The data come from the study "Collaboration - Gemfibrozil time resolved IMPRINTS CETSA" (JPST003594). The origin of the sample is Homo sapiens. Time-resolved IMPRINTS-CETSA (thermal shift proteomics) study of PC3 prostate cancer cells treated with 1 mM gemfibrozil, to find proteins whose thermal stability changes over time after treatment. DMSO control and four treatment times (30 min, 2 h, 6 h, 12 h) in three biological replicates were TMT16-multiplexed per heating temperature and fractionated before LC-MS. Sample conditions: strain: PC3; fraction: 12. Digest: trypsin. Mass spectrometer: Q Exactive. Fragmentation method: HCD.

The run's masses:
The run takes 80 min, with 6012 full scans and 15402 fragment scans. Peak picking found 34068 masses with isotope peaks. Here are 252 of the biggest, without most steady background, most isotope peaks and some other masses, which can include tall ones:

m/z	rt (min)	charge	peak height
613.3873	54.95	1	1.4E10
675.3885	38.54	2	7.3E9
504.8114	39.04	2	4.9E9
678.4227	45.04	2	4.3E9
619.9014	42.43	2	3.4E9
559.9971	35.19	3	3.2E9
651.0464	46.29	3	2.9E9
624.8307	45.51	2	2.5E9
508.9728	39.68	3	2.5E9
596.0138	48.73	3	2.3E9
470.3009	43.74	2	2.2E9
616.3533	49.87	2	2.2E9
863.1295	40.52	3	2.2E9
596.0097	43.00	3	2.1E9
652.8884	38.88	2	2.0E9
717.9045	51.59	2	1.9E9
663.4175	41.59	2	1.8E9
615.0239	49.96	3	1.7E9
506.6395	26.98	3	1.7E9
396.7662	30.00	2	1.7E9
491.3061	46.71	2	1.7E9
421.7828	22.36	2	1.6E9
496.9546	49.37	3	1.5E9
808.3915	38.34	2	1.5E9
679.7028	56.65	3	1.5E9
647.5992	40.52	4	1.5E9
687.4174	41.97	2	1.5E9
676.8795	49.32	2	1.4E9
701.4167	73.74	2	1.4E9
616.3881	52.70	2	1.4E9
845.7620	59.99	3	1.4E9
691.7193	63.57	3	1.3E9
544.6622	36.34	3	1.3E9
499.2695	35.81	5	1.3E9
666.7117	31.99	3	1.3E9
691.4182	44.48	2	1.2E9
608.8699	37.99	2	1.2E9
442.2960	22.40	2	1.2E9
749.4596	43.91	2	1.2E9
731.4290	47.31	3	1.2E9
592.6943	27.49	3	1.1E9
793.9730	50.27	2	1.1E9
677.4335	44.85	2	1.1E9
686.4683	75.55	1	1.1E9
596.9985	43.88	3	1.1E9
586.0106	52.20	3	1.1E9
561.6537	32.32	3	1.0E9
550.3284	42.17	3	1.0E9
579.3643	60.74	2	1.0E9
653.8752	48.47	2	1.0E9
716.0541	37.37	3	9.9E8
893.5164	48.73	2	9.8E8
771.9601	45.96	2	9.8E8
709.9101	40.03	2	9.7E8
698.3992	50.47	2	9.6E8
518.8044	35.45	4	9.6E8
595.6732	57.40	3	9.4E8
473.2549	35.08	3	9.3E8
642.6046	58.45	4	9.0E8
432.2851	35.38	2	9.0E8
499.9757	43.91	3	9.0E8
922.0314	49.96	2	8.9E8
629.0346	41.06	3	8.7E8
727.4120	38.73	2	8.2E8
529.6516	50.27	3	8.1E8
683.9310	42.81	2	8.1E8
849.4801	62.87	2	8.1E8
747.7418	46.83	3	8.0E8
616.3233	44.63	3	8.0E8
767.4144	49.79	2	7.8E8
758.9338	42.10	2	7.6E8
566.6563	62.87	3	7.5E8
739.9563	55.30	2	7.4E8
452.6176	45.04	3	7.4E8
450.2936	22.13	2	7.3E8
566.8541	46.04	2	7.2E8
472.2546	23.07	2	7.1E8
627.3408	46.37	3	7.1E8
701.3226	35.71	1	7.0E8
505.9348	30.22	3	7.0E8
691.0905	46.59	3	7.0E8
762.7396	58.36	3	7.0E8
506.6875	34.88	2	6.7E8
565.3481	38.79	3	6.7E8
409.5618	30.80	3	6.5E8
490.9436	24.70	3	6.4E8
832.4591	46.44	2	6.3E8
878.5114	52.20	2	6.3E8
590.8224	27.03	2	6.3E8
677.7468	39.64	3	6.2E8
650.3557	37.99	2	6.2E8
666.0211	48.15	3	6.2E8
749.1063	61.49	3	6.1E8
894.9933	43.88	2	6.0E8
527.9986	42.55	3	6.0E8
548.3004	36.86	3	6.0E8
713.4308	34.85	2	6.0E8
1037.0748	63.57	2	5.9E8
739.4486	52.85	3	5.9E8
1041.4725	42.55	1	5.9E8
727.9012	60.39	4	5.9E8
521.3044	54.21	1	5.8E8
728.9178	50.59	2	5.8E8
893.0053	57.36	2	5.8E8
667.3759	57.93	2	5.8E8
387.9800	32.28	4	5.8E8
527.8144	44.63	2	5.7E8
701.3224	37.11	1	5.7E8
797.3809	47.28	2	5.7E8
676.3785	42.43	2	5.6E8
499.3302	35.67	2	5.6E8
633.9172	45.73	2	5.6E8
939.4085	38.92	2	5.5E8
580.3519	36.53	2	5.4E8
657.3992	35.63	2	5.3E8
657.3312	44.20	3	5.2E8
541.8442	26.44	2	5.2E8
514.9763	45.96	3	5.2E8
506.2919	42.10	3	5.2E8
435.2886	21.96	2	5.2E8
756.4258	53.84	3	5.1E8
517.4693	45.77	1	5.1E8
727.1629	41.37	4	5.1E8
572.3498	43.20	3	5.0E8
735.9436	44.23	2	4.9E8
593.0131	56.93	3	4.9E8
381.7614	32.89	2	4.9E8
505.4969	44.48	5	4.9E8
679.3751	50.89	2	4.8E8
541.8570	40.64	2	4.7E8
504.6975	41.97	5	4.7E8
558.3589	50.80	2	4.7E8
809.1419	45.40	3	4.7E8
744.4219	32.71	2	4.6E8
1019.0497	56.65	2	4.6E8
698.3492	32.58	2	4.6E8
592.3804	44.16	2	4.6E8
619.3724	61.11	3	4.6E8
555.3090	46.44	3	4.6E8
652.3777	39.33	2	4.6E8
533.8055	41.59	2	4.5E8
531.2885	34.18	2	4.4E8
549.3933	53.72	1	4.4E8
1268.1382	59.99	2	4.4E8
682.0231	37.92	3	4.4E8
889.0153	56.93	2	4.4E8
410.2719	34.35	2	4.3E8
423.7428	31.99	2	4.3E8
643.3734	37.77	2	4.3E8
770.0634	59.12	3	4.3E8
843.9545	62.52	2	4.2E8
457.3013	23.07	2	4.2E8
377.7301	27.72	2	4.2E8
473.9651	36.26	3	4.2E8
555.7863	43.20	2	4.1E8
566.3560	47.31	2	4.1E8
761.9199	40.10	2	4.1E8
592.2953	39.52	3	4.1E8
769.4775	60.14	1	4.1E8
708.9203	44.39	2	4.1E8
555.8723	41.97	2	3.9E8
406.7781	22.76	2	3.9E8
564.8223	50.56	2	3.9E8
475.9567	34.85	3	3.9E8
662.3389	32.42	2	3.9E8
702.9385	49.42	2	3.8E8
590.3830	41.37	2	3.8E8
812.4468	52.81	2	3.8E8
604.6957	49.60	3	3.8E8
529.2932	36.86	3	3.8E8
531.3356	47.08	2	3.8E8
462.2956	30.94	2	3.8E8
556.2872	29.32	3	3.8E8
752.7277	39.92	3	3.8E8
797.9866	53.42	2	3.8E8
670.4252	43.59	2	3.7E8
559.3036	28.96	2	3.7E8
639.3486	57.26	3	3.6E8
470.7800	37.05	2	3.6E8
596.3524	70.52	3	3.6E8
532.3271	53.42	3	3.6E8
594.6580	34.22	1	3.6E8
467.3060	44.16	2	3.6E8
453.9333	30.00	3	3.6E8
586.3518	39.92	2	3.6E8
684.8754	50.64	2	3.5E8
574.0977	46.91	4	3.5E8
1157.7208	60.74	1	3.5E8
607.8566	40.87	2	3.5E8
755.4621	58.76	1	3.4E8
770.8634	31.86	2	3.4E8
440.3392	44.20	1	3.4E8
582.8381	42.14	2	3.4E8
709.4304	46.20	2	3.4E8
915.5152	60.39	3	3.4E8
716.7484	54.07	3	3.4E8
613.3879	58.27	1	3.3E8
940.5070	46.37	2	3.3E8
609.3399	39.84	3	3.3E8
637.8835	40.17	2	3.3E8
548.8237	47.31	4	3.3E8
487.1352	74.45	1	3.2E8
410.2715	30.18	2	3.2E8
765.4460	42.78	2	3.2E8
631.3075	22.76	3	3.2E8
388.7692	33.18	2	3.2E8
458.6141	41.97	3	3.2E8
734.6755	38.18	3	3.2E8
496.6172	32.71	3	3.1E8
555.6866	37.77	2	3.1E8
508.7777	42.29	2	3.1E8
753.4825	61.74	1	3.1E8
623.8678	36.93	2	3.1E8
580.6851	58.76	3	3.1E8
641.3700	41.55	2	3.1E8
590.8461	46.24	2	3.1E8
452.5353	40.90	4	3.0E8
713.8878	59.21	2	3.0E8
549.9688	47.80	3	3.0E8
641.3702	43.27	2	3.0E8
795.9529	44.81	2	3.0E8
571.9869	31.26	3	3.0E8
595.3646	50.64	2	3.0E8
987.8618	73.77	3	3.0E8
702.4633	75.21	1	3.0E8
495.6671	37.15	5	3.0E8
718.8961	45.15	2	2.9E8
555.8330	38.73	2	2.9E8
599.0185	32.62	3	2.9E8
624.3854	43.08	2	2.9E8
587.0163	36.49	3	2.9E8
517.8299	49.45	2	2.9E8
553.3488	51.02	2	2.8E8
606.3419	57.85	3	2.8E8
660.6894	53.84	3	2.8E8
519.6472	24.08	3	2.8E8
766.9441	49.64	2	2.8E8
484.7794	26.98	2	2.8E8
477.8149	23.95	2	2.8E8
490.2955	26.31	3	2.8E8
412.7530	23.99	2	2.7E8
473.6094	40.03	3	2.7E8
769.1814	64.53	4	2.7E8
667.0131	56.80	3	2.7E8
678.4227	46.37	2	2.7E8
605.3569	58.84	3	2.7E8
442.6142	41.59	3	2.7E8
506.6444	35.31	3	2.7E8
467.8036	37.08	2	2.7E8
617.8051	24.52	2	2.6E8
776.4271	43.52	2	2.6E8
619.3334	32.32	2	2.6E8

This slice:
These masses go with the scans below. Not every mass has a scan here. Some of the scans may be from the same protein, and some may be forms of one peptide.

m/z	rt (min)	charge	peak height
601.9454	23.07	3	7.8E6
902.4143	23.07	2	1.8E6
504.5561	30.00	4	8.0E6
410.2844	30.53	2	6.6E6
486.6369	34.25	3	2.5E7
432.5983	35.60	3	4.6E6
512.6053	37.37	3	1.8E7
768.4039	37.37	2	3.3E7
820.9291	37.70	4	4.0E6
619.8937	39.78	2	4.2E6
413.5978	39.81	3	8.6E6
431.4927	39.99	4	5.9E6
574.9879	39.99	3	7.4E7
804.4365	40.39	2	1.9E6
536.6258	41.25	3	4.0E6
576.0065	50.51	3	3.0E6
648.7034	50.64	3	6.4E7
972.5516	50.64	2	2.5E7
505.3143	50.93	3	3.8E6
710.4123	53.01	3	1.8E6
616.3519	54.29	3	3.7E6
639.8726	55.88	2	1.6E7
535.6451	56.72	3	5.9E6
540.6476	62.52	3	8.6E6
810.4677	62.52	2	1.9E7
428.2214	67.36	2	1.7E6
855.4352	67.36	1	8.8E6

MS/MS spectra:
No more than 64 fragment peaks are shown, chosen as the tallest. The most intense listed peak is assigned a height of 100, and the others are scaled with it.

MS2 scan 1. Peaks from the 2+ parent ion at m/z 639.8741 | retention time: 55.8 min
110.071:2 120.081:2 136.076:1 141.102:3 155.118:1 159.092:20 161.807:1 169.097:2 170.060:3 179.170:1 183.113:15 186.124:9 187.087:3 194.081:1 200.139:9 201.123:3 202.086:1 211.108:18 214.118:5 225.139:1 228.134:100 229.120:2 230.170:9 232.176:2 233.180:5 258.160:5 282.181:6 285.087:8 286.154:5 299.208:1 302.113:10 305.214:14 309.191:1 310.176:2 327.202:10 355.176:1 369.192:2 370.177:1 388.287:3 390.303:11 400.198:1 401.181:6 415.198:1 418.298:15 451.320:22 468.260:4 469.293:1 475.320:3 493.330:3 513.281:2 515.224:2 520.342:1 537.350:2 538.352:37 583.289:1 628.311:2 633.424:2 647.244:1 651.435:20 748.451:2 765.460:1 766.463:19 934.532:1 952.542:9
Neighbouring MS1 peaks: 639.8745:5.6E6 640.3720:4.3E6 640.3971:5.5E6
Best match: LNVWDLSK(+304.21) (0.99)
From: Histone-binding protein RBBP7 (RBBP7, Q16576) (or a close relative)
Identified fragments:
m/z 159.09: Imm-W
m/z 183.11: int(LS-H2O)
m/z 186.12: int(NV-CO)
m/z 200.14: a2
m/z 201.12: int(LS)
m/z 211.11: b2-NH3
m/z 214.12: int(NV)
m/z 228.13: b2
m/z 229.12: int(DL)
m/z 258.16: int(VW-CO)
m/z 286.15: int(VW)
m/z 299.21: a3
m/z 302.11: int(WD)
m/z 305.21: intact tag
m/z 309.19: b3-H2O
m/z 310.18: b3-NH3
m/z 327.20: b3
m/z 400.20: int(NVW)
m/z 401.18: int(VWD)
m/z 415.20: int(WDL)
m/z 451.32: y1
m/z 468.26: y5-NH3++
m/z 513.28: b4
m/z 515.22: int(NVWD)
m/z 520.34: y2-H2O
m/z 538.35: y2
m/z 628.31: b5
m/z 633.42: y3-H2O
m/z 651.44: y3
m/z 748.45: y4-H2O
m/z 766.46: y4
m/z 934.53: y5-H2O
m/z 952.54: y5

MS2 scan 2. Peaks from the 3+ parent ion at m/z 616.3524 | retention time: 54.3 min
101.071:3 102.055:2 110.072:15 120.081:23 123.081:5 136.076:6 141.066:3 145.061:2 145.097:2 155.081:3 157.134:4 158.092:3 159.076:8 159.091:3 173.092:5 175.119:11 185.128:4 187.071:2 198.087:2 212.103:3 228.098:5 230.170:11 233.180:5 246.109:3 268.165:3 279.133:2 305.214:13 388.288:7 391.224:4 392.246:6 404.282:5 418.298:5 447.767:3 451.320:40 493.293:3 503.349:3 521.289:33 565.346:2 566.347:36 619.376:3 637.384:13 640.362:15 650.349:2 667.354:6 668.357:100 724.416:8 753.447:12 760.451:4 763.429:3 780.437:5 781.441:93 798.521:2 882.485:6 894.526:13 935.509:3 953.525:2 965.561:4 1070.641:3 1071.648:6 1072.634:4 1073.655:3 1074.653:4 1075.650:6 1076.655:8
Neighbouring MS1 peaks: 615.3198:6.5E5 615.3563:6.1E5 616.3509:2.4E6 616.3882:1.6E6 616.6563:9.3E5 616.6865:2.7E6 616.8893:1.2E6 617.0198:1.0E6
Best match: (+304.21)-SEFILATGSADK(+304.21) (0.99)
From: Histone-binding protein RBBP7 (RBBP7, Q16576) (or a close relative)
Identified fragments:
m/z 102.06: Imm-E
m/z 120.08: Imm-F
m/z 141.07: int(TG-H2O)
m/z 145.06: int(GS)
m/z 145.10: int(AT-CO)
m/z 155.08: int(AT-H2O)
m/z 157.13: int(LA-CO)
m/z 159.08: int(TG)
m/z 173.09: int(AT)
m/z 185.13: int(LA)
m/z 187.07: int(AD)
m/z 228.10: int(TGS-H2O)
m/z 246.11: int(TGS)
m/z 305.21: intact tag
m/z 391.22: y5++
m/z 392.25: b1
m/z 451.32: y1
m/z 493.29: a2
m/z 521.29: b2
m/z 566.35: y2
m/z 619.38: y3-H2O
m/z 637.38: y3
m/z 640.36: a3
m/z 650.35: b3-H2O
m/z 668.36: b3
m/z 724.42: y4
m/z 753.45: a4
m/z 763.43: b4-H2O
m/z 781.44: b4
m/z 882.49: y6
m/z 894.53: b5
m/z 935.51: y7-H2O
m/z 953.53: y7
m/z 965.56: b6

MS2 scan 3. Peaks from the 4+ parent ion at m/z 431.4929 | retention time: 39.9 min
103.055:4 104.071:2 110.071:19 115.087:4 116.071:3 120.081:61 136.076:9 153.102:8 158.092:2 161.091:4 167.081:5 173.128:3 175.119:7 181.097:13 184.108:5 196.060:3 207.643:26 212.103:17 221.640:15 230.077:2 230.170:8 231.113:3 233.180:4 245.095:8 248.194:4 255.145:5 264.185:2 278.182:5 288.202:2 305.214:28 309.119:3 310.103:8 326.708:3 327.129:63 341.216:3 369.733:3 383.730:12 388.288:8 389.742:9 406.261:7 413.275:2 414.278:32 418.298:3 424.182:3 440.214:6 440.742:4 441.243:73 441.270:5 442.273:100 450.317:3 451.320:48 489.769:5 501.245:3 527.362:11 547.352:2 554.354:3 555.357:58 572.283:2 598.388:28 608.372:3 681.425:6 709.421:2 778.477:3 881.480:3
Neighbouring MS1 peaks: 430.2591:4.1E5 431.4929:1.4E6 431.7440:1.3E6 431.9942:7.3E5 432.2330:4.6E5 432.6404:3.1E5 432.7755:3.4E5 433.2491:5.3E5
Best match: (+304.21)-HLPNDPM(+15.99)FK(+304.21) (0.99)
From: Citrate synthase, mitochondrial (CS, O75390)
Identified fragments:
m/z 110.07: Imm-H
m/z 120.08: Imm-F
m/z 184.11: int(PN-CO)
m/z 212.10: int(PN)
m/z 221.64: b1++
m/z 230.08: int(ND)
m/z 245.10: int(PM(+15.99))
m/z 278.18: b2++
m/z 305.21: intact tag
m/z 326.71: b3++
m/z 327.13: int(PND)
m/z 383.73: b4++
m/z 414.28: a1
m/z 424.18: int(PNDP)
m/z 440.21: int(LPND)
m/z 441.24: b5++
m/z 442.27: b1
m/z 451.32: y1
m/z 489.77: b6++
m/z 527.36: a2
m/z 555.36: b2
m/z 598.39: y2
m/z 681.43: y3-CH4SO
m/z 778.48: y4-CH4SO
m/z 881.48: b5

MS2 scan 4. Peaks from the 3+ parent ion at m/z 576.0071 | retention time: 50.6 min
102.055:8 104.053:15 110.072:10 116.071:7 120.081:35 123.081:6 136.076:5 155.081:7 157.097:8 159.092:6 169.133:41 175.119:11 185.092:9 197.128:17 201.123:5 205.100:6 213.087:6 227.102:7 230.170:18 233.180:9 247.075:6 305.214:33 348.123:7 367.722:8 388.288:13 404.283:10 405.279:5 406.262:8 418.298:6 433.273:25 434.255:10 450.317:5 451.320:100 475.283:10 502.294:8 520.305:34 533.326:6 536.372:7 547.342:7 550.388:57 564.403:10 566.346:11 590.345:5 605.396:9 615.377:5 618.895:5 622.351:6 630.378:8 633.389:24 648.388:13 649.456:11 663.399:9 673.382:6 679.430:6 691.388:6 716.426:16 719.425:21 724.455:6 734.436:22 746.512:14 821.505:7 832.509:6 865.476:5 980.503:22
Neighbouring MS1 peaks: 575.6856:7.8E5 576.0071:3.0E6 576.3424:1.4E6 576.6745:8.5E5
Best match: (+304.21)-QSLTMDPVVK(+304.21) (0.99)
From: Heat shock 70 kDa protein 4 (HSPA4, P34932)
Identified fragments:
m/z 104.05: Imm-M
m/z 169.13: int(PV-CO)
m/z 185.09: int(DP-CO)
m/z 197.13: int(PV)
m/z 201.12: int(SL)
m/z 213.09: int(DP)
m/z 247.08: int(MD)
m/z 305.21: intact tag
m/z 348.12: int(TMD)
m/z 405.28: a1
m/z 433.27: b1
m/z 451.32: y1
m/z 502.29: b2-H2O
m/z 520.31: b2
m/z 550.39: y2
m/z 605.40: a3
m/z 615.38: b3-H2O
m/z 633.39: b3
m/z 649.46: y3
m/z 716.43: b4-H2O
m/z 734.44: b4
m/z 746.51: y4
m/z 865.48: b5
m/z 980.50: b6

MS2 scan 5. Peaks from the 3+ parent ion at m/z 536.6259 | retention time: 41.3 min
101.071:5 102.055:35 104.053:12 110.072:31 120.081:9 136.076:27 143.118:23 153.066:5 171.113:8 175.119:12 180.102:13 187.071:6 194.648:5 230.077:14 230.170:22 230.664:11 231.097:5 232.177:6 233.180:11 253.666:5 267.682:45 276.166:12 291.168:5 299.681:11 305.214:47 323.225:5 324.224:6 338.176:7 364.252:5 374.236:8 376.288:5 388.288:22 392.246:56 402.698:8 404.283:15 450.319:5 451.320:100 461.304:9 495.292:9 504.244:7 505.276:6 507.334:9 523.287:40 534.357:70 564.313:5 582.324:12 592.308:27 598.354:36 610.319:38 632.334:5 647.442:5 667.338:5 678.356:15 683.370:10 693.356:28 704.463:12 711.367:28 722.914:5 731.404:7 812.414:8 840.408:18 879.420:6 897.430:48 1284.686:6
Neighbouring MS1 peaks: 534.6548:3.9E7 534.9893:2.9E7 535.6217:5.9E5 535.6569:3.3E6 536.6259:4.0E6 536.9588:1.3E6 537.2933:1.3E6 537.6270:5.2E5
Best match: (+304.21)-SMSTEGLM(+15.99)K(+304.21) (0.99)
From: Citrate synthase, mitochondrial (CS, O75390)
Identified fragments:
m/z 102.06: Imm-E
m/z 104.05: Imm-M
m/z 143.12: int(GL-CO)
m/z 171.11: int(GL)
m/z 187.07: int(EG)
m/z 231.10: int(TE)
m/z 267.68: y2-CH4SO++
m/z 291.17: y2-NH3++
m/z 299.68: y2++
m/z 305.21: intact tag
m/z 364.25: a1
m/z 392.25: b1
m/z 451.32: y1
m/z 495.29: a2
m/z 505.28: b2-H2O
m/z 523.29: b2
m/z 534.36: y2-CH4SO
m/z 582.32: a3
m/z 592.31: b3-H2O
m/z 598.35: y2
m/z 610.32: b3
m/z 647.44: y3-CH4SO
m/z 683.37: a4
m/z 693.36: b4-H2O
m/z 704.46: y4-CH4SO
m/z 711.37: b4
m/z 812.41: a5
m/z 840.41: b5
m/z 879.42: b6-H2O
m/z 897.43: b6

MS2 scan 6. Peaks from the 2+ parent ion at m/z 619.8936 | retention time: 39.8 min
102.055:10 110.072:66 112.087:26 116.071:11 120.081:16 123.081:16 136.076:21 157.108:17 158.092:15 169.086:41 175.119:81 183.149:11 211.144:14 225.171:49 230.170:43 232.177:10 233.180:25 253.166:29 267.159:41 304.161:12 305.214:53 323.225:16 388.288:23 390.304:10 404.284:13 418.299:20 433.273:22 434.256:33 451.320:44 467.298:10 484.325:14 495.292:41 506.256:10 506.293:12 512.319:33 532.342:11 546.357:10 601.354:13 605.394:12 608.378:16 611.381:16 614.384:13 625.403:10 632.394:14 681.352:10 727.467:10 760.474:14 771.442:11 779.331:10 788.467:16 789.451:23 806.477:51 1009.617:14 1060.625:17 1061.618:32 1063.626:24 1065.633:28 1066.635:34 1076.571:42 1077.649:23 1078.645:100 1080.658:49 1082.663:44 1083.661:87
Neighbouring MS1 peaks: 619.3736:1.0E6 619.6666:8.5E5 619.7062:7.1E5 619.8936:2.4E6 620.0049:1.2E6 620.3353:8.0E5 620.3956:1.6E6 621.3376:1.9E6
Best match: RLIELYK(+304.21) (0.95)
From: Transaldolase (TALDO1, P37837)
Identified fragments:
m/z 102.06: Imm-E
m/z 112.09: Imm-R-NH3
m/z 136.08: Imm-Y
m/z 253.17: b2-NH3
m/z 305.21: intact tag
m/z 451.32: y1
m/z 484.33: a4
m/z 495.29: b4-NH3
m/z 512.32: b4
m/z 608.38: b5-NH3
m/z 611.38: parent-NH3++
m/z 614.38: y2
m/z 625.40: b5
m/z 727.47: y3
m/z 760.47: a6
m/z 771.44: b6-NH3
m/z 788.47: b6

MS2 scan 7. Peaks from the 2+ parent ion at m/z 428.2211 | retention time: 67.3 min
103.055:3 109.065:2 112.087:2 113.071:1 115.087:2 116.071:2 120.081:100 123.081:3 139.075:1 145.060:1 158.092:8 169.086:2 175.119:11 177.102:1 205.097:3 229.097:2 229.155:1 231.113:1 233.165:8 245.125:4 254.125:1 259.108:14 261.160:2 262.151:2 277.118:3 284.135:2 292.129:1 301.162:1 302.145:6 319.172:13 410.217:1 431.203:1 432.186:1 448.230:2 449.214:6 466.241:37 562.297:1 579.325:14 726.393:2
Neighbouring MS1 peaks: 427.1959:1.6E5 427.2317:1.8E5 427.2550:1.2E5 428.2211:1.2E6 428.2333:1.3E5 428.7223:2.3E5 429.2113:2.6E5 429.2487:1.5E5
Best match: (+42.01)-SFLFGSR (0.99)
From: MOB kinase activator 1B (MOB1B, Q7L9L4)
Identified fragments:
m/z 112.09: Imm-R-NH3
m/z 120.08: Imm-F
m/z 145.06: int(GS)
m/z 158.09: y1-NH3
m/z 175.12: y1
m/z 177.10: int(FG-CO)
m/z 205.10: int(FG)
m/z 233.17: int(FL-CO)
m/z 245.13: y2-NH3
m/z 259.11: b2-H2O
m/z 261.16: int(FL)
m/z 262.15: y2
m/z 277.12: b2
m/z 292.13: int(FGS)
m/z 301.16: y3-H2O
m/z 302.15: y3-NH3
m/z 319.17: y3
m/z 448.23: y4-H2O
m/z 449.21: y4-NH3
m/z 466.24: y4
m/z 562.30: y5-NH3
m/z 579.33: y5
m/z 726.39: y6

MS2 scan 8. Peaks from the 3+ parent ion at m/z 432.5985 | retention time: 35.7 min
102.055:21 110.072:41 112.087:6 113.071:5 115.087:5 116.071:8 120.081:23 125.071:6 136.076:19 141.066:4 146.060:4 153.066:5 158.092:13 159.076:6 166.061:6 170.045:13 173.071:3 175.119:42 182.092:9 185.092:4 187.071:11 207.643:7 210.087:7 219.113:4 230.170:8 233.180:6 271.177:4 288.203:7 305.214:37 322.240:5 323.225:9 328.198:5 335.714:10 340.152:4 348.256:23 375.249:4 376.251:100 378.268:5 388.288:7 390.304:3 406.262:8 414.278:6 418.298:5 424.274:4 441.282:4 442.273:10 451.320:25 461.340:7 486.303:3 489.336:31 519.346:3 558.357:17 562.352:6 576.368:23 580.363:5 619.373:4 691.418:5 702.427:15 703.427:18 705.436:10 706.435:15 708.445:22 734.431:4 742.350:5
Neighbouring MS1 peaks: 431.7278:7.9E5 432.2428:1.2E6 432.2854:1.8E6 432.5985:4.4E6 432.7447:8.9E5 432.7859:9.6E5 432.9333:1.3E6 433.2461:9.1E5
Best match: (+304.21)-VGPTGEK(+304.21) (0.25) or (+304.21)-ALREAYIR (0.05)
More than one peptide fits the precursor and some of the fragments.
From: Collectin-11 (COLEC11, Q9BWP8), if the peptide is right
Identified fragments, assuming the first:
m/z 102.06: Imm-E
m/z 305.21: intact tag
m/z 451.32: y1
m/z 558.36: b3
m/z 562.35: y2-H2O
m/z 580.36: y2
m/z 619.37: y3-H2O

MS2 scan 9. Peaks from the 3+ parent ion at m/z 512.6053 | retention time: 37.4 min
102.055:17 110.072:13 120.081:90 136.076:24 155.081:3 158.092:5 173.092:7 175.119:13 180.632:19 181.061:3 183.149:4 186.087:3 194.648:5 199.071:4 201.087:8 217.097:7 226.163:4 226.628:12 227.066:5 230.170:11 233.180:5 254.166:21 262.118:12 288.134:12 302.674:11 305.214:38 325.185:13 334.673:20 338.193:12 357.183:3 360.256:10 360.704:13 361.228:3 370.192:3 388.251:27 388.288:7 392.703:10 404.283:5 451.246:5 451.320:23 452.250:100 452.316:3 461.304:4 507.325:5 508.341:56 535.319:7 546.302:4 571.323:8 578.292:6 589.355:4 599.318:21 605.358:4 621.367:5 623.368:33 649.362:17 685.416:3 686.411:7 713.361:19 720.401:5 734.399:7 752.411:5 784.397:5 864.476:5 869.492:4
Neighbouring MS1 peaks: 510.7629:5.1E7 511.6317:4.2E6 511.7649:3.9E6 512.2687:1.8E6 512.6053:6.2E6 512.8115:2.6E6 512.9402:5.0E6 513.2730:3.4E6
Best match: (+304.21)-M(+15.99)FNAEN(+0.98)GK(+304.21) (0.99)
From: Transaldolase (TALDO1, P37837)
Identified fragments:
m/z 102.06: Imm-E
m/z 120.08: Imm-F
m/z 158.09: int(NA-CO)
m/z 173.09: int(AE-CO)
m/z 186.09: int(NA)
m/z 201.09: int(AE)
m/z 226.16: y1++
m/z 262.12: int(FN)
m/z 305.21: intact tag
m/z 451.32: y1
m/z 452.25: b1
m/z 508.34: y2
m/z 535.32: b2-CH4SO
m/z 571.32: a2
m/z 599.32: b2
m/z 605.36: y3-H2O
m/z 623.37: y3
m/z 649.36: b3-CH4SO
m/z 713.36: b3
m/z 720.40: b4-CH4SO
m/z 734.40: y4-H2O
m/z 752.41: y4
m/z 784.40: b4

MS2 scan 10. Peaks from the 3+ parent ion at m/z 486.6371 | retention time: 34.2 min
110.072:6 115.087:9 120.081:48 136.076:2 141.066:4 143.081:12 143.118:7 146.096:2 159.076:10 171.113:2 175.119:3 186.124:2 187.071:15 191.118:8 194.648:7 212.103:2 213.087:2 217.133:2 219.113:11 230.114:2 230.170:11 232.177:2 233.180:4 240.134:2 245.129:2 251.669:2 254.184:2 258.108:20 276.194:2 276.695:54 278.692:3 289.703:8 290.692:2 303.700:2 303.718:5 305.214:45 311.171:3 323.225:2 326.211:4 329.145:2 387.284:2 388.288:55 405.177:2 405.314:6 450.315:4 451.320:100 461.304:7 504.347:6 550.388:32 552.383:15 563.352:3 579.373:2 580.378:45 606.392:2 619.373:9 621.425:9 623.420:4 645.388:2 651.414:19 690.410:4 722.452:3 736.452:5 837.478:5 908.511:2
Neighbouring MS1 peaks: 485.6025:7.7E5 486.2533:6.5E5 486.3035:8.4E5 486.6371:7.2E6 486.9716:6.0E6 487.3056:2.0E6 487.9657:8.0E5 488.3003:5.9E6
Best match: K(+304.21)FAADAVK(+304.21) (0.80)
From: Transaldolase (TALDO1, P37837), if the peptide is right
Identified fragments:
m/z 115.09: int(AA-CO)
m/z 120.08: Imm-F
m/z 143.08: int(AA)
m/z 143.12: int(AV-CO)
m/z 159.08: int(AD-CO)
m/z 171.11: int(AV)
m/z 187.07: int(AD)
m/z 191.12: int(FA-CO)
m/z 219.11: int(FA)
m/z 258.11: int(AAD)
m/z 290.69: b2++
m/z 305.21: intact tag
m/z 326.21: b3++
m/z 329.15: int(AADA)
m/z 405.18: int(FAAD)
m/z 405.31: a1
m/z 451.32: y1
m/z 550.39: y2
m/z 552.38: a2
m/z 563.35: b2-NH3
m/z 580.38: b2
m/z 621.43: y3
m/z 623.42: a3
m/z 651.41: b3
m/z 722.45: b4
m/z 736.45: y4
m/z 837.48: b5
m/z 908.51: b6

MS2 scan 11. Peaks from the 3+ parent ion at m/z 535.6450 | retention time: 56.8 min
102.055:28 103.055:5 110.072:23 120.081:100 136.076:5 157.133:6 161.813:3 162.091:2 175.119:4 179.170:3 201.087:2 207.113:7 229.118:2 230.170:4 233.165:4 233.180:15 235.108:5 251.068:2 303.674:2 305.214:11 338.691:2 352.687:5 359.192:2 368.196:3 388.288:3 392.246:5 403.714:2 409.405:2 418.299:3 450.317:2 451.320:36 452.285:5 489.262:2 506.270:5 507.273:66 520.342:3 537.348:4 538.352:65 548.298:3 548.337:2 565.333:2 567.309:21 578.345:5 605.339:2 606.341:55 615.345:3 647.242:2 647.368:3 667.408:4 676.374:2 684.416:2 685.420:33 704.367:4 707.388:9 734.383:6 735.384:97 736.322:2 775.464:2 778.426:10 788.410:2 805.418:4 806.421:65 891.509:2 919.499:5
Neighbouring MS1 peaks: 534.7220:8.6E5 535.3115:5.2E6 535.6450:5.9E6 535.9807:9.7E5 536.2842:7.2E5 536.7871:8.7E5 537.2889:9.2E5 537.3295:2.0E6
Best match: no peptide assigned

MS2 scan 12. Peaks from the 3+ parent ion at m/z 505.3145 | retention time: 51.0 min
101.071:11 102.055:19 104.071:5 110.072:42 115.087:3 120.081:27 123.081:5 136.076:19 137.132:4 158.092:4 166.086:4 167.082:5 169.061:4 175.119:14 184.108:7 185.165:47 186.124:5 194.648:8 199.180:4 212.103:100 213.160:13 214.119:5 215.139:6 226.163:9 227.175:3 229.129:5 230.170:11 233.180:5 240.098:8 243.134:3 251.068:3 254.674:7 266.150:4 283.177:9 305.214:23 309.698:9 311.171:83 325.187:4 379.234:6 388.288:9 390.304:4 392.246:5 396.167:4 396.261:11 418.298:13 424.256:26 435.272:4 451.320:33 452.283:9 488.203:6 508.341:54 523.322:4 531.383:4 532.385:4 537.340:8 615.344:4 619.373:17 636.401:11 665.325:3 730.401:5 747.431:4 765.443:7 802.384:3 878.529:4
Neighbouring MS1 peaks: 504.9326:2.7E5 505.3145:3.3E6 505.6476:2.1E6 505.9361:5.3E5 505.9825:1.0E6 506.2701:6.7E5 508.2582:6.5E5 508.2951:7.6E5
Best match: IVPNVLLEQGK(+304.21) (0.99)
From: Citrate synthase, mitochondrial (CS, O75390)
Identified fragments:
m/z 101.07: Imm-Q
m/z 102.06: Imm-E
m/z 185.17: a2
m/z 213.16: b2
m/z 226.16: y1++
m/z 254.67: y2++
m/z 305.21: intact tag
m/z 311.17: int(VPN)
m/z 396.26: a4
m/z 424.26: b4
m/z 451.32: y1
m/z 508.34: y2
m/z 523.32: b5
m/z 537.34: int(PNVLL)
m/z 636.40: b6
m/z 747.43: y4-H2O
m/z 765.44: y4
m/z 878.53: b8

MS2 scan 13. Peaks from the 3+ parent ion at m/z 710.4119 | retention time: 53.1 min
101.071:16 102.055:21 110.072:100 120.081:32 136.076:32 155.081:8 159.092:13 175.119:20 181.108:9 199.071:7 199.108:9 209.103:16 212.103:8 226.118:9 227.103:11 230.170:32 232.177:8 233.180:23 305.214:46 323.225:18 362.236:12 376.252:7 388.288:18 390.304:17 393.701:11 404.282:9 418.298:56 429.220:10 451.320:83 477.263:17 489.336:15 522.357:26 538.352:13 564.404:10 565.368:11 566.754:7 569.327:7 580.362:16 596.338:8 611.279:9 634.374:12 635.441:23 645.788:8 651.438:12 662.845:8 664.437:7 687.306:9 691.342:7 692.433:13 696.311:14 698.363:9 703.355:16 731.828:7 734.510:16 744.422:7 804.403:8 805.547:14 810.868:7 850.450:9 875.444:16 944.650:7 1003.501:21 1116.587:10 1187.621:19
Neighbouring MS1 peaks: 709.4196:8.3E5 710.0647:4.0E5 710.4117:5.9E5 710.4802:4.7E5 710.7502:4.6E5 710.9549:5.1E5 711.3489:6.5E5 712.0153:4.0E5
Best match: (+304.21)-GPEDTAQLAHAVLAK(+304.21) (0.99)
From: Syntaxin-binding protein 2 (STXBP2, Q15833)
Identified fragments:
m/z 101.07: Imm-Q
m/z 102.06: Imm-E
m/z 110.07: Imm-H
m/z 305.21: intact tag
m/z 362.24: b1
m/z 451.32: y1
m/z 522.36: y2
m/z 635.44: y3
m/z 662.85: b10++
m/z 698.36: b11++
m/z 703.36: b4
m/z 734.51: y4
m/z 804.40: b5
m/z 805.55: y5
m/z 875.44: b6
m/z 1003.50: b7
m/z 1116.59: b8
m/z 1187.62: b9

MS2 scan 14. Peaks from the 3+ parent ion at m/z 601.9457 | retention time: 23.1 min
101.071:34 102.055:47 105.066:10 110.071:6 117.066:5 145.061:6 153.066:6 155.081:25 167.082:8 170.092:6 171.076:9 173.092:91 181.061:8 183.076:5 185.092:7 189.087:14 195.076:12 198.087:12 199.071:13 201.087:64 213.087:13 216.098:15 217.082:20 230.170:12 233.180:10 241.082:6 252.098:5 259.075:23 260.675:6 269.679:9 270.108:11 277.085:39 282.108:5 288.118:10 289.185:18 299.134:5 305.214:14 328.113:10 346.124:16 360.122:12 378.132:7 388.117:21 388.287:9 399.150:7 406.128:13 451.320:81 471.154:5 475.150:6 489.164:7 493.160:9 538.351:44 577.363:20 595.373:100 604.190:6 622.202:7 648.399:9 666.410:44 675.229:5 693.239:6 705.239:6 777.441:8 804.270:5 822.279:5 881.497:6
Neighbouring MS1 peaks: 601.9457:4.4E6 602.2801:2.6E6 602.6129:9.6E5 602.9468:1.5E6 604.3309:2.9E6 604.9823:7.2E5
Best match: AESEEM(+15.99)ETSQAGSK(+304.21) (0.99)
From: Heat shock 70 kDa protein 4 (HSPA4, P34932)
Identified fragments:
m/z 101.07: Imm-Q
m/z 102.06: Imm-E
m/z 117.07: int(GS-CO)
m/z 145.06: int(GS)
m/z 171.08: int(TS-H2O)
m/z 173.09: a2
m/z 183.08: b2-H2O
m/z 189.09: int(TS)
m/z 198.09: int(SQ-H2O)
m/z 199.07: int(ES-H2O)
m/z 201.09: b2
m/z 216.10: int(SQ)
m/z 217.08: int(ES)
m/z 259.08: int(EM(+15.99)-H2O)
m/z 260.68: y2-H2O++
m/z 269.68: y2++
m/z 270.11: b3-H2O
m/z 277.09: int(EM(+15.99))
m/z 288.12: b3
m/z 289.19: y3-H2O++
m/z 305.21: intact tag
m/z 328.11: int(ESE-H2O)
m/z 346.12: int(ESE)
m/z 360.12: int(M(+15.99)ET-H2O)
m/z 378.13: int(M(+15.99)ET)
m/z 388.12: int(EEM(+15.99)-H2O)
m/z 399.15: b4-H2O
m/z 406.13: int(EEM(+15.99))
m/z 451.32: y1
m/z 493.16: int(SEEM(+15.99))
m/z 538.35: y2
m/z 577.36: y3-H2O
m/z 595.37: y3
m/z 648.40: y4-H2O
m/z 666.41: y4
m/z 675.23: b6-H2O
m/z 693.24: b6
m/z 777.44: y5-NH3
m/z 804.27: b7-H2O
m/z 822.28: b7
m/z 881.50: y6

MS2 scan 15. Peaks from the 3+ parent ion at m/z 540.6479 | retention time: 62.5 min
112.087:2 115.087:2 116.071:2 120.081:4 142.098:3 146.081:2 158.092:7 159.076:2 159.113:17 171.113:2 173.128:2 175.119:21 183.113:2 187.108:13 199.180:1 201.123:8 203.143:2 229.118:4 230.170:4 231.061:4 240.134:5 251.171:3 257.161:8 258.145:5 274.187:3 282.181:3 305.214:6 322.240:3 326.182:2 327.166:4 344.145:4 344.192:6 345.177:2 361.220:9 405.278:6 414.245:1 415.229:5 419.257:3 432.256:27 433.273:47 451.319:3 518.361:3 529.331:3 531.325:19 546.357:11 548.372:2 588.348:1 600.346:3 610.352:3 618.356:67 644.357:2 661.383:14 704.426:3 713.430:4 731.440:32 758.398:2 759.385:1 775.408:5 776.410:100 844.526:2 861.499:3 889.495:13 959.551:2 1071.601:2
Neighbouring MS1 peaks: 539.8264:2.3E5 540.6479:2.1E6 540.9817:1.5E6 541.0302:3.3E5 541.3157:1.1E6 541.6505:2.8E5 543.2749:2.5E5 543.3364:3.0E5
Best match: (+304.21)-QIDDILSVASVR (0.99)
From: Aldo-keto reductase family 1 member A1 (AKR1A1, P14550)
Identified fragments:
m/z 112.09: Imm-R-NH3
m/z 158.09: y1-NH3
m/z 159.08: int(AS)
m/z 159.11: int(SV-CO)
m/z 171.11: int(VA)
m/z 173.13: int(LS-CO)
m/z 175.12: y1
m/z 183.11: int(LS-H2O)
m/z 187.11: int(SV)
m/z 201.12: int(LS)
m/z 229.12: int(ID)
m/z 231.06: int(DD)
m/z 240.13: int(SVA-H2O)
m/z 257.16: y2-NH3
m/z 258.15: int(SVA)
m/z 274.19: y2
m/z 305.21: intact tag
m/z 344.15: int(IDD)
m/z 344.19: y3-NH3
m/z 345.18: int(SVAS)
m/z 361.22: y3
m/z 405.28: a1
m/z 414.25: y4-H2O
m/z 415.23: y4-NH3
m/z 432.26: y4
m/z 433.27: b1
m/z 518.36: a2
m/z 529.33: b2-NH3
m/z 531.33: y5
m/z 546.36: b2
m/z 600.35: y6-H2O
m/z 618.36: y6
m/z 644.36: b3-NH3
m/z 661.38: b3
m/z 713.43: y7-H2O
m/z 731.44: y7
m/z 758.40: b4-H2O
m/z 759.39: b4-NH3
m/z 776.41: b4
m/z 844.53: y8
m/z 861.50: a5
m/z 889.50: b5
m/z 959.55: y9
m/z 1071.60: b7-H2O

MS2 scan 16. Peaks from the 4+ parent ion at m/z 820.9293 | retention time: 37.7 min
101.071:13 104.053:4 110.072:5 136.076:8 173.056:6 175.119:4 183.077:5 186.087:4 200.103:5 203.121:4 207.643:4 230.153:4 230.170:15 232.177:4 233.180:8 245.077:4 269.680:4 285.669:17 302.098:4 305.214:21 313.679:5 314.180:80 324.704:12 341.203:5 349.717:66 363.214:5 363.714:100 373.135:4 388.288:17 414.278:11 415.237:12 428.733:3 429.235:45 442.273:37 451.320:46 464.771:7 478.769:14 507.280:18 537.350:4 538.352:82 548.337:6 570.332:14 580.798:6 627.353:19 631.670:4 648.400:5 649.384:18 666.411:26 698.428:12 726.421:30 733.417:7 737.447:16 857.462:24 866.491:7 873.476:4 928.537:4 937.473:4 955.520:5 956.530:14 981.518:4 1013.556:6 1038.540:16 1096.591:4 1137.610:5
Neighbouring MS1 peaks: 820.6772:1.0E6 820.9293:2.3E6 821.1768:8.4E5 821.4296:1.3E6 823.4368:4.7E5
Best match: no reliable match

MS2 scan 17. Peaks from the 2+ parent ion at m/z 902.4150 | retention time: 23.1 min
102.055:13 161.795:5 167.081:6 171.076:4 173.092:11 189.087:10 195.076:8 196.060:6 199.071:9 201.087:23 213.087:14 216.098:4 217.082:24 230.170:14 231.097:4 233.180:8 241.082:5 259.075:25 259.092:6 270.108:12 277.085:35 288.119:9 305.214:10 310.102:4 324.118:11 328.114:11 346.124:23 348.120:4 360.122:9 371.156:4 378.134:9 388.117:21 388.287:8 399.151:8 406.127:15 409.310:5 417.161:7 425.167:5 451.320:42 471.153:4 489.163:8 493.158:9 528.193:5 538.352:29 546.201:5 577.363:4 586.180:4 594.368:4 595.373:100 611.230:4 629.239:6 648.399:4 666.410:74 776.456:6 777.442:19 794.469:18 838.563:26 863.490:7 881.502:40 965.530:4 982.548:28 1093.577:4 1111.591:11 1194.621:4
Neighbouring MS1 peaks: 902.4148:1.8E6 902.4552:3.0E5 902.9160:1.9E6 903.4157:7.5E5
Same neutral mass as scan 14, at another charge and at about the same time. The peaks in common include that scan's b2, b3, y1, y2, y3, y4 and y6.
Best match: AESEEM(+15.99)ETSQAGSK(+304.21) (0.99)
From: Heat shock 70 kDa protein 4 (HSPA4, P34932)
Identified fragments:
m/z 102.06: Imm-E
m/z 171.08: int(TS-H2O)
m/z 173.09: a2
m/z 189.09: int(TS)
m/z 199.07: int(ES-H2O)
m/z 201.09: b2
m/z 213.09: int(ET-H2O)
m/z 216.10: int(SQ)
m/z 217.08: int(ES)
m/z 231.10: int(ET)
m/z 241.08: int(EE-H2O)
m/z 259.08: int(EM(+15.99)-H2O)
m/z 259.09: int(EE)
m/z 270.11: b3-H2O
m/z 277.09: int(EM(+15.99))
m/z 288.12: b3
m/z 305.21: intact tag
m/z 328.11: int(ESE-H2O)
m/z 346.12: int(ESE)
m/z 360.12: int(M(+15.99)ET-H2O)
m/z 378.13: int(M(+15.99)ET)
m/z 388.12: int(EEM(+15.99)-H2O)
m/z 399.15: b4-H2O
m/z 406.13: int(EEM(+15.99))
m/z 417.16: b4
m/z 451.32: y1
m/z 493.16: int(SEEM(+15.99))
m/z 528.19: b5-H2O
m/z 538.35: y2
m/z 546.20: b5
m/z 577.36: y3-H2O
m/z 595.37: y3
m/z 629.24: b6-CH4SO
m/z 648.40: y4-H2O
m/z 666.41: y4
m/z 776.46: y5-H2O
m/z 777.44: y5-NH3
m/z 794.47: y5
m/z 863.49: y6-H2O
m/z 881.50: y6
m/z 965.53: y7-NH3
m/z 982.55: y7
m/z 1093.58: y8-H2O
m/z 1111.59: y8
m/z 1194.62: y9-CH4SO

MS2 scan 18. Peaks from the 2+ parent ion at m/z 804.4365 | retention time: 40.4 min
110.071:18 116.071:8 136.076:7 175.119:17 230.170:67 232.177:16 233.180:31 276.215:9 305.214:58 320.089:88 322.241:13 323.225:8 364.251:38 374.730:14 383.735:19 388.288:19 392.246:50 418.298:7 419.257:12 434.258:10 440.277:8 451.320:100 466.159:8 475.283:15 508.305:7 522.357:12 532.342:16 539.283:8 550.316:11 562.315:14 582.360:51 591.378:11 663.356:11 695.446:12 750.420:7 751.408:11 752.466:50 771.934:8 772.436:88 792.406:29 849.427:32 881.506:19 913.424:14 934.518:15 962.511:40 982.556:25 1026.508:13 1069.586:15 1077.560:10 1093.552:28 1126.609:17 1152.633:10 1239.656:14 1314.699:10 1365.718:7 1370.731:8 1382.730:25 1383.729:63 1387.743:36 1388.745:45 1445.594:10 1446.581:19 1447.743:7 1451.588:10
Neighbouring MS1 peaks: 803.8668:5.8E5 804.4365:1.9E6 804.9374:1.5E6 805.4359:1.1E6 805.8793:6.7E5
Best match: (+304.21)-SM(+15.99)STEGLMK(+304.21) (0.99)
From: Citrate synthase, mitochondrial (CS, O75390)
Identified fragments:
m/z 305.21: intact tag
m/z 364.25: a1
m/z 392.25: b1
m/z 451.32: y1
m/z 475.28: b2-CH4SO
m/z 539.28: b2
m/z 562.32: b3-CH4SO
m/z 582.36: y2
m/z 695.45: y3
m/z 752.47: y4
m/z 772.44: parent-CH4SO++
m/z 792.41: b5-CH4SO
m/z 849.43: b6-CH4SO
m/z 881.51: y5
m/z 913.42: b6
m/z 962.51: b7-CH4SO
m/z 982.56: y6
m/z 1026.51: b7
m/z 1069.59: y7
m/z 1093.55: b8-CH4SO

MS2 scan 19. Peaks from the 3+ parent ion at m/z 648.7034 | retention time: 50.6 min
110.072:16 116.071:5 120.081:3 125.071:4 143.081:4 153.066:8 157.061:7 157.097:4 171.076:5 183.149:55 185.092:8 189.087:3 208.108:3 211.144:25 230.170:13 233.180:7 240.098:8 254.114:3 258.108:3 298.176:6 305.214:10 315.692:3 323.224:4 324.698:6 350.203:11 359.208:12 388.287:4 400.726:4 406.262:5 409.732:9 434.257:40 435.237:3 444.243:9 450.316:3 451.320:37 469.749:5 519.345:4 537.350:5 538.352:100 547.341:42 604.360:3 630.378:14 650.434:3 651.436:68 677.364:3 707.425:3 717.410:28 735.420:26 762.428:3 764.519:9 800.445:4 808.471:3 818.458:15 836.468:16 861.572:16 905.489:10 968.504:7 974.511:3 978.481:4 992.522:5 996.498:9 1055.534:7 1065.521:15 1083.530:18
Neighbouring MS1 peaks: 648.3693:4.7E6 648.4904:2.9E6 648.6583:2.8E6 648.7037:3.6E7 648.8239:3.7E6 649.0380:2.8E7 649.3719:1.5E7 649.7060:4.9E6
Best match: (+304.21)-ELTSTC(+57.02)SPIISK(+304.21) (0.99)
From: Heat shock 70 kDa protein 4 (HSPA4, P34932)
Identified fragments:
m/z 157.10: int(SP-CO)
m/z 171.08: int(TS-H2O)
m/z 183.15: int(PI-CO)
m/z 185.09: int(SP)
m/z 189.09: int(TS)
m/z 211.14: int(PI)
m/z 298.18: int(SPI)
m/z 305.21: intact tag
m/z 406.26: a1
m/z 434.26: b1
m/z 451.32: y1
m/z 519.35: a2
m/z 538.35: y2
m/z 547.34: b2
m/z 630.38: b3-H2O
m/z 651.44: y3
m/z 707.43: a4
m/z 717.41: b4-H2O
m/z 735.42: b4
m/z 764.52: y4
m/z 808.47: a5
m/z 818.46: b5-H2O
m/z 836.47: b5
m/z 861.57: y5
m/z 968.50: a6
m/z 978.48: b6-H2O
m/z 996.50: b6
m/z 1055.53: a7
m/z 1065.52: b7-H2O
m/z 1083.53: b7

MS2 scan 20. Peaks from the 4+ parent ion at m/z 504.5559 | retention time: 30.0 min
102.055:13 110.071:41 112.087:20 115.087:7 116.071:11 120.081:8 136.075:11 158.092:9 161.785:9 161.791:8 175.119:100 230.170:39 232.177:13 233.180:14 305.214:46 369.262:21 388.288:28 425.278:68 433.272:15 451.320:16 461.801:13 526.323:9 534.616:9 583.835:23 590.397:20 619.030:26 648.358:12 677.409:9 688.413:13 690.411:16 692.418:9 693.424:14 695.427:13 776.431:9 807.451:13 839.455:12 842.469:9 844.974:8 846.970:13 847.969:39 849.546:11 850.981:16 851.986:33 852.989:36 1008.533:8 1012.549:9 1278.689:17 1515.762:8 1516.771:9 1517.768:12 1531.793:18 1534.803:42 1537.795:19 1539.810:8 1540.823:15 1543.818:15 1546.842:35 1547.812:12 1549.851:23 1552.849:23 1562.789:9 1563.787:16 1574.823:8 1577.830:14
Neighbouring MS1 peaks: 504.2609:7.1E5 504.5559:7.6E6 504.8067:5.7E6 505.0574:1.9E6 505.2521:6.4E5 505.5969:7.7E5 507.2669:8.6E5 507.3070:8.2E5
Best match: (+304.21)-K(+304.21)ANEDELK(+304.21)R (0.99)
From: 26S proteasome non-ATPase regulatory subunit 6 (PSMD6, Q15008)
Identified fragments:
m/z 102.06: Imm-E
m/z 112.09: Imm-R-NH3
m/z 158.09: y1-NH3
m/z 175.12: y1
m/z 305.21: intact tag
m/z 369.26: b1++
m/z 425.28: y4++
m/z 461.80: b3++
m/z 526.32: b4++
m/z 583.84: b5++
m/z 590.40: y2-NH3
m/z 648.36: b6++
m/z 849.55: y4
m/z 1278.69: y8

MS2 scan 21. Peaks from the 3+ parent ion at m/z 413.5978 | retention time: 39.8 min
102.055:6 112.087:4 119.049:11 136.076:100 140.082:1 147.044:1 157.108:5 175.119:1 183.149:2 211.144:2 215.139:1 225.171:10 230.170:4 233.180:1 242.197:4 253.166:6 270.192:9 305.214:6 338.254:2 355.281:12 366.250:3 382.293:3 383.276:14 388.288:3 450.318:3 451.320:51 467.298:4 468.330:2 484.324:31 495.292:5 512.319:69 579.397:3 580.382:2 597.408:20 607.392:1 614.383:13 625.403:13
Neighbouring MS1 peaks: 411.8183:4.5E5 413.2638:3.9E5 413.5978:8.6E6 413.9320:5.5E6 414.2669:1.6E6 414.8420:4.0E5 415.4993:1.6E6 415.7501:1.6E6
Same neutral mass as scan 6, at another charge and at about the same time. Recurring here: that scan's b4, b5, y1 and y2.
Best match: RLIELYK(+304.21) (0.99)
From: Transaldolase (TALDO1, P37837)
Identified fragments:
m/z 102.06: Imm-E
m/z 112.09: Imm-R-NH3
m/z 136.08: Imm-Y
m/z 242.20: a2
m/z 253.17: b2-NH3
m/z 270.19: b2
m/z 305.21: intact tag
m/z 355.28: a3
m/z 366.25: b3-NH3
m/z 383.28: b3
m/z 451.32: y1
m/z 484.32: a4
m/z 495.29: b4-NH3
m/z 512.32: b4
m/z 597.41: a5
m/z 607.39: b5-H2O
m/z 614.38: y2
m/z 625.40: b5

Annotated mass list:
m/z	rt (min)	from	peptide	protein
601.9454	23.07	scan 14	AESEEM(+15.99)ETSQAGSK(+304.21)	HSPA4
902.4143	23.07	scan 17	AESEEM(+15.99)ETSQAGSK(+304.21)	HSPA4
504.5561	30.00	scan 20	(+304.21)-K(+304.21)ANEDELK(+304.21)R	PSMD6
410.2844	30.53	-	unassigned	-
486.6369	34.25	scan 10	K(+304.21)FAADAVK(+304.21) (uncertain)	TALDO1, if the peptide is right
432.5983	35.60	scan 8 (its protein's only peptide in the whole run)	(+304.21)-VGPTGEK(+304.21) (only a guess)	COLEC11, if the peptide is right (rests on one peptide)
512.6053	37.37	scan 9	(+304.21)-M(+15.99)FNAEN(+0.98)GK(+304.21)	TALDO1
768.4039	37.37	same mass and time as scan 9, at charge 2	(+304.21)-M(+15.99)FNAEN(+0.98)GK(+304.21)	TALDO1
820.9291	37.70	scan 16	unassigned	-
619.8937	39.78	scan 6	RLIELYK(+304.21)	TALDO1
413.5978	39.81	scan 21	RLIELYK(+304.21)	TALDO1
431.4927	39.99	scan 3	(+304.21)-HLPNDPM(+15.99)FK(+304.21)	CS
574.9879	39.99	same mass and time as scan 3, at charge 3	(+304.21)-HLPNDPM(+15.99)FK(+304.21)	CS
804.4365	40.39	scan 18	(+304.21)-SM(+15.99)STEGLMK(+304.21)	CS
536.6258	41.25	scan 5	(+304.21)-SMSTEGLM(+15.99)K(+304.21)	CS
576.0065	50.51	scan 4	(+304.21)-QSLTMDPVVK(+304.21)	HSPA4
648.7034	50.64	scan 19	(+304.21)-ELTSTC(+57.02)SPIISK(+304.21)	HSPA4
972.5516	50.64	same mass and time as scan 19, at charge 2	(+304.21)-ELTSTC(+57.02)SPIISK(+304.21)	HSPA4
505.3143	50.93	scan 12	IVPNVLLEQGK(+304.21)	CS
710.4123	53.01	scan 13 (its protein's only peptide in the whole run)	(+304.21)-GPEDTAQLAHAVLAK(+304.21)	STXBP2 (rests on one peptide)
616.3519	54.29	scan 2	(+304.21)-SEFILATGSADK(+304.21)	RBBP7 (or a close relative)
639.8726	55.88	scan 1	LNVWDLSK(+304.21)	RBBP7 (or a close relative)
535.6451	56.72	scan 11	unassigned	-
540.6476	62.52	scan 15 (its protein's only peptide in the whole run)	(+304.21)-QIDDILSVASVR	AKR1A1 (rests on one peptide)
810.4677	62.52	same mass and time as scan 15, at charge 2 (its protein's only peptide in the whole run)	(+304.21)-QIDDILSVASVR	AKR1A1 (rests on one peptide)
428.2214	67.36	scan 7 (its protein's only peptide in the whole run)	(+42.01)-SFLFGSR	MOB1B (rests on one peptide)
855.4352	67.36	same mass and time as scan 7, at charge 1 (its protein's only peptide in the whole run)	(+42.01)-SFLFGSR	MOB1B (rests on one peptide)

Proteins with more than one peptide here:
- Scans 1 and 2: 2 peptides of Histone-binding protein RBBP7 (RBBP7, Q16576). These scans cover residues 284-295 and 341-348 of its 425 residues. Each could also come from a close relative.
- Scans 3, 5, 12 and 18: 3 peptides of Citrate synthase, mitochondrial (CS, O75390). These scans cover residues 367-375, 383-393 and 451-459 of its 466 residues.
- Scans 4, 14, 17 and 19: 3 peptides of Heat shock 70 kDa protein 4 (HSPA4, P34932). These scans cover residues 544-557, 755-764 and 774-785 of its 840 residues.
- Scans 6, 9 and 21: 2 peptides of Transaldolase (TALDO1, P37837). These scans cover residues 124-130 and 330-337 of its 337 residues. Scan 10 may belong here too.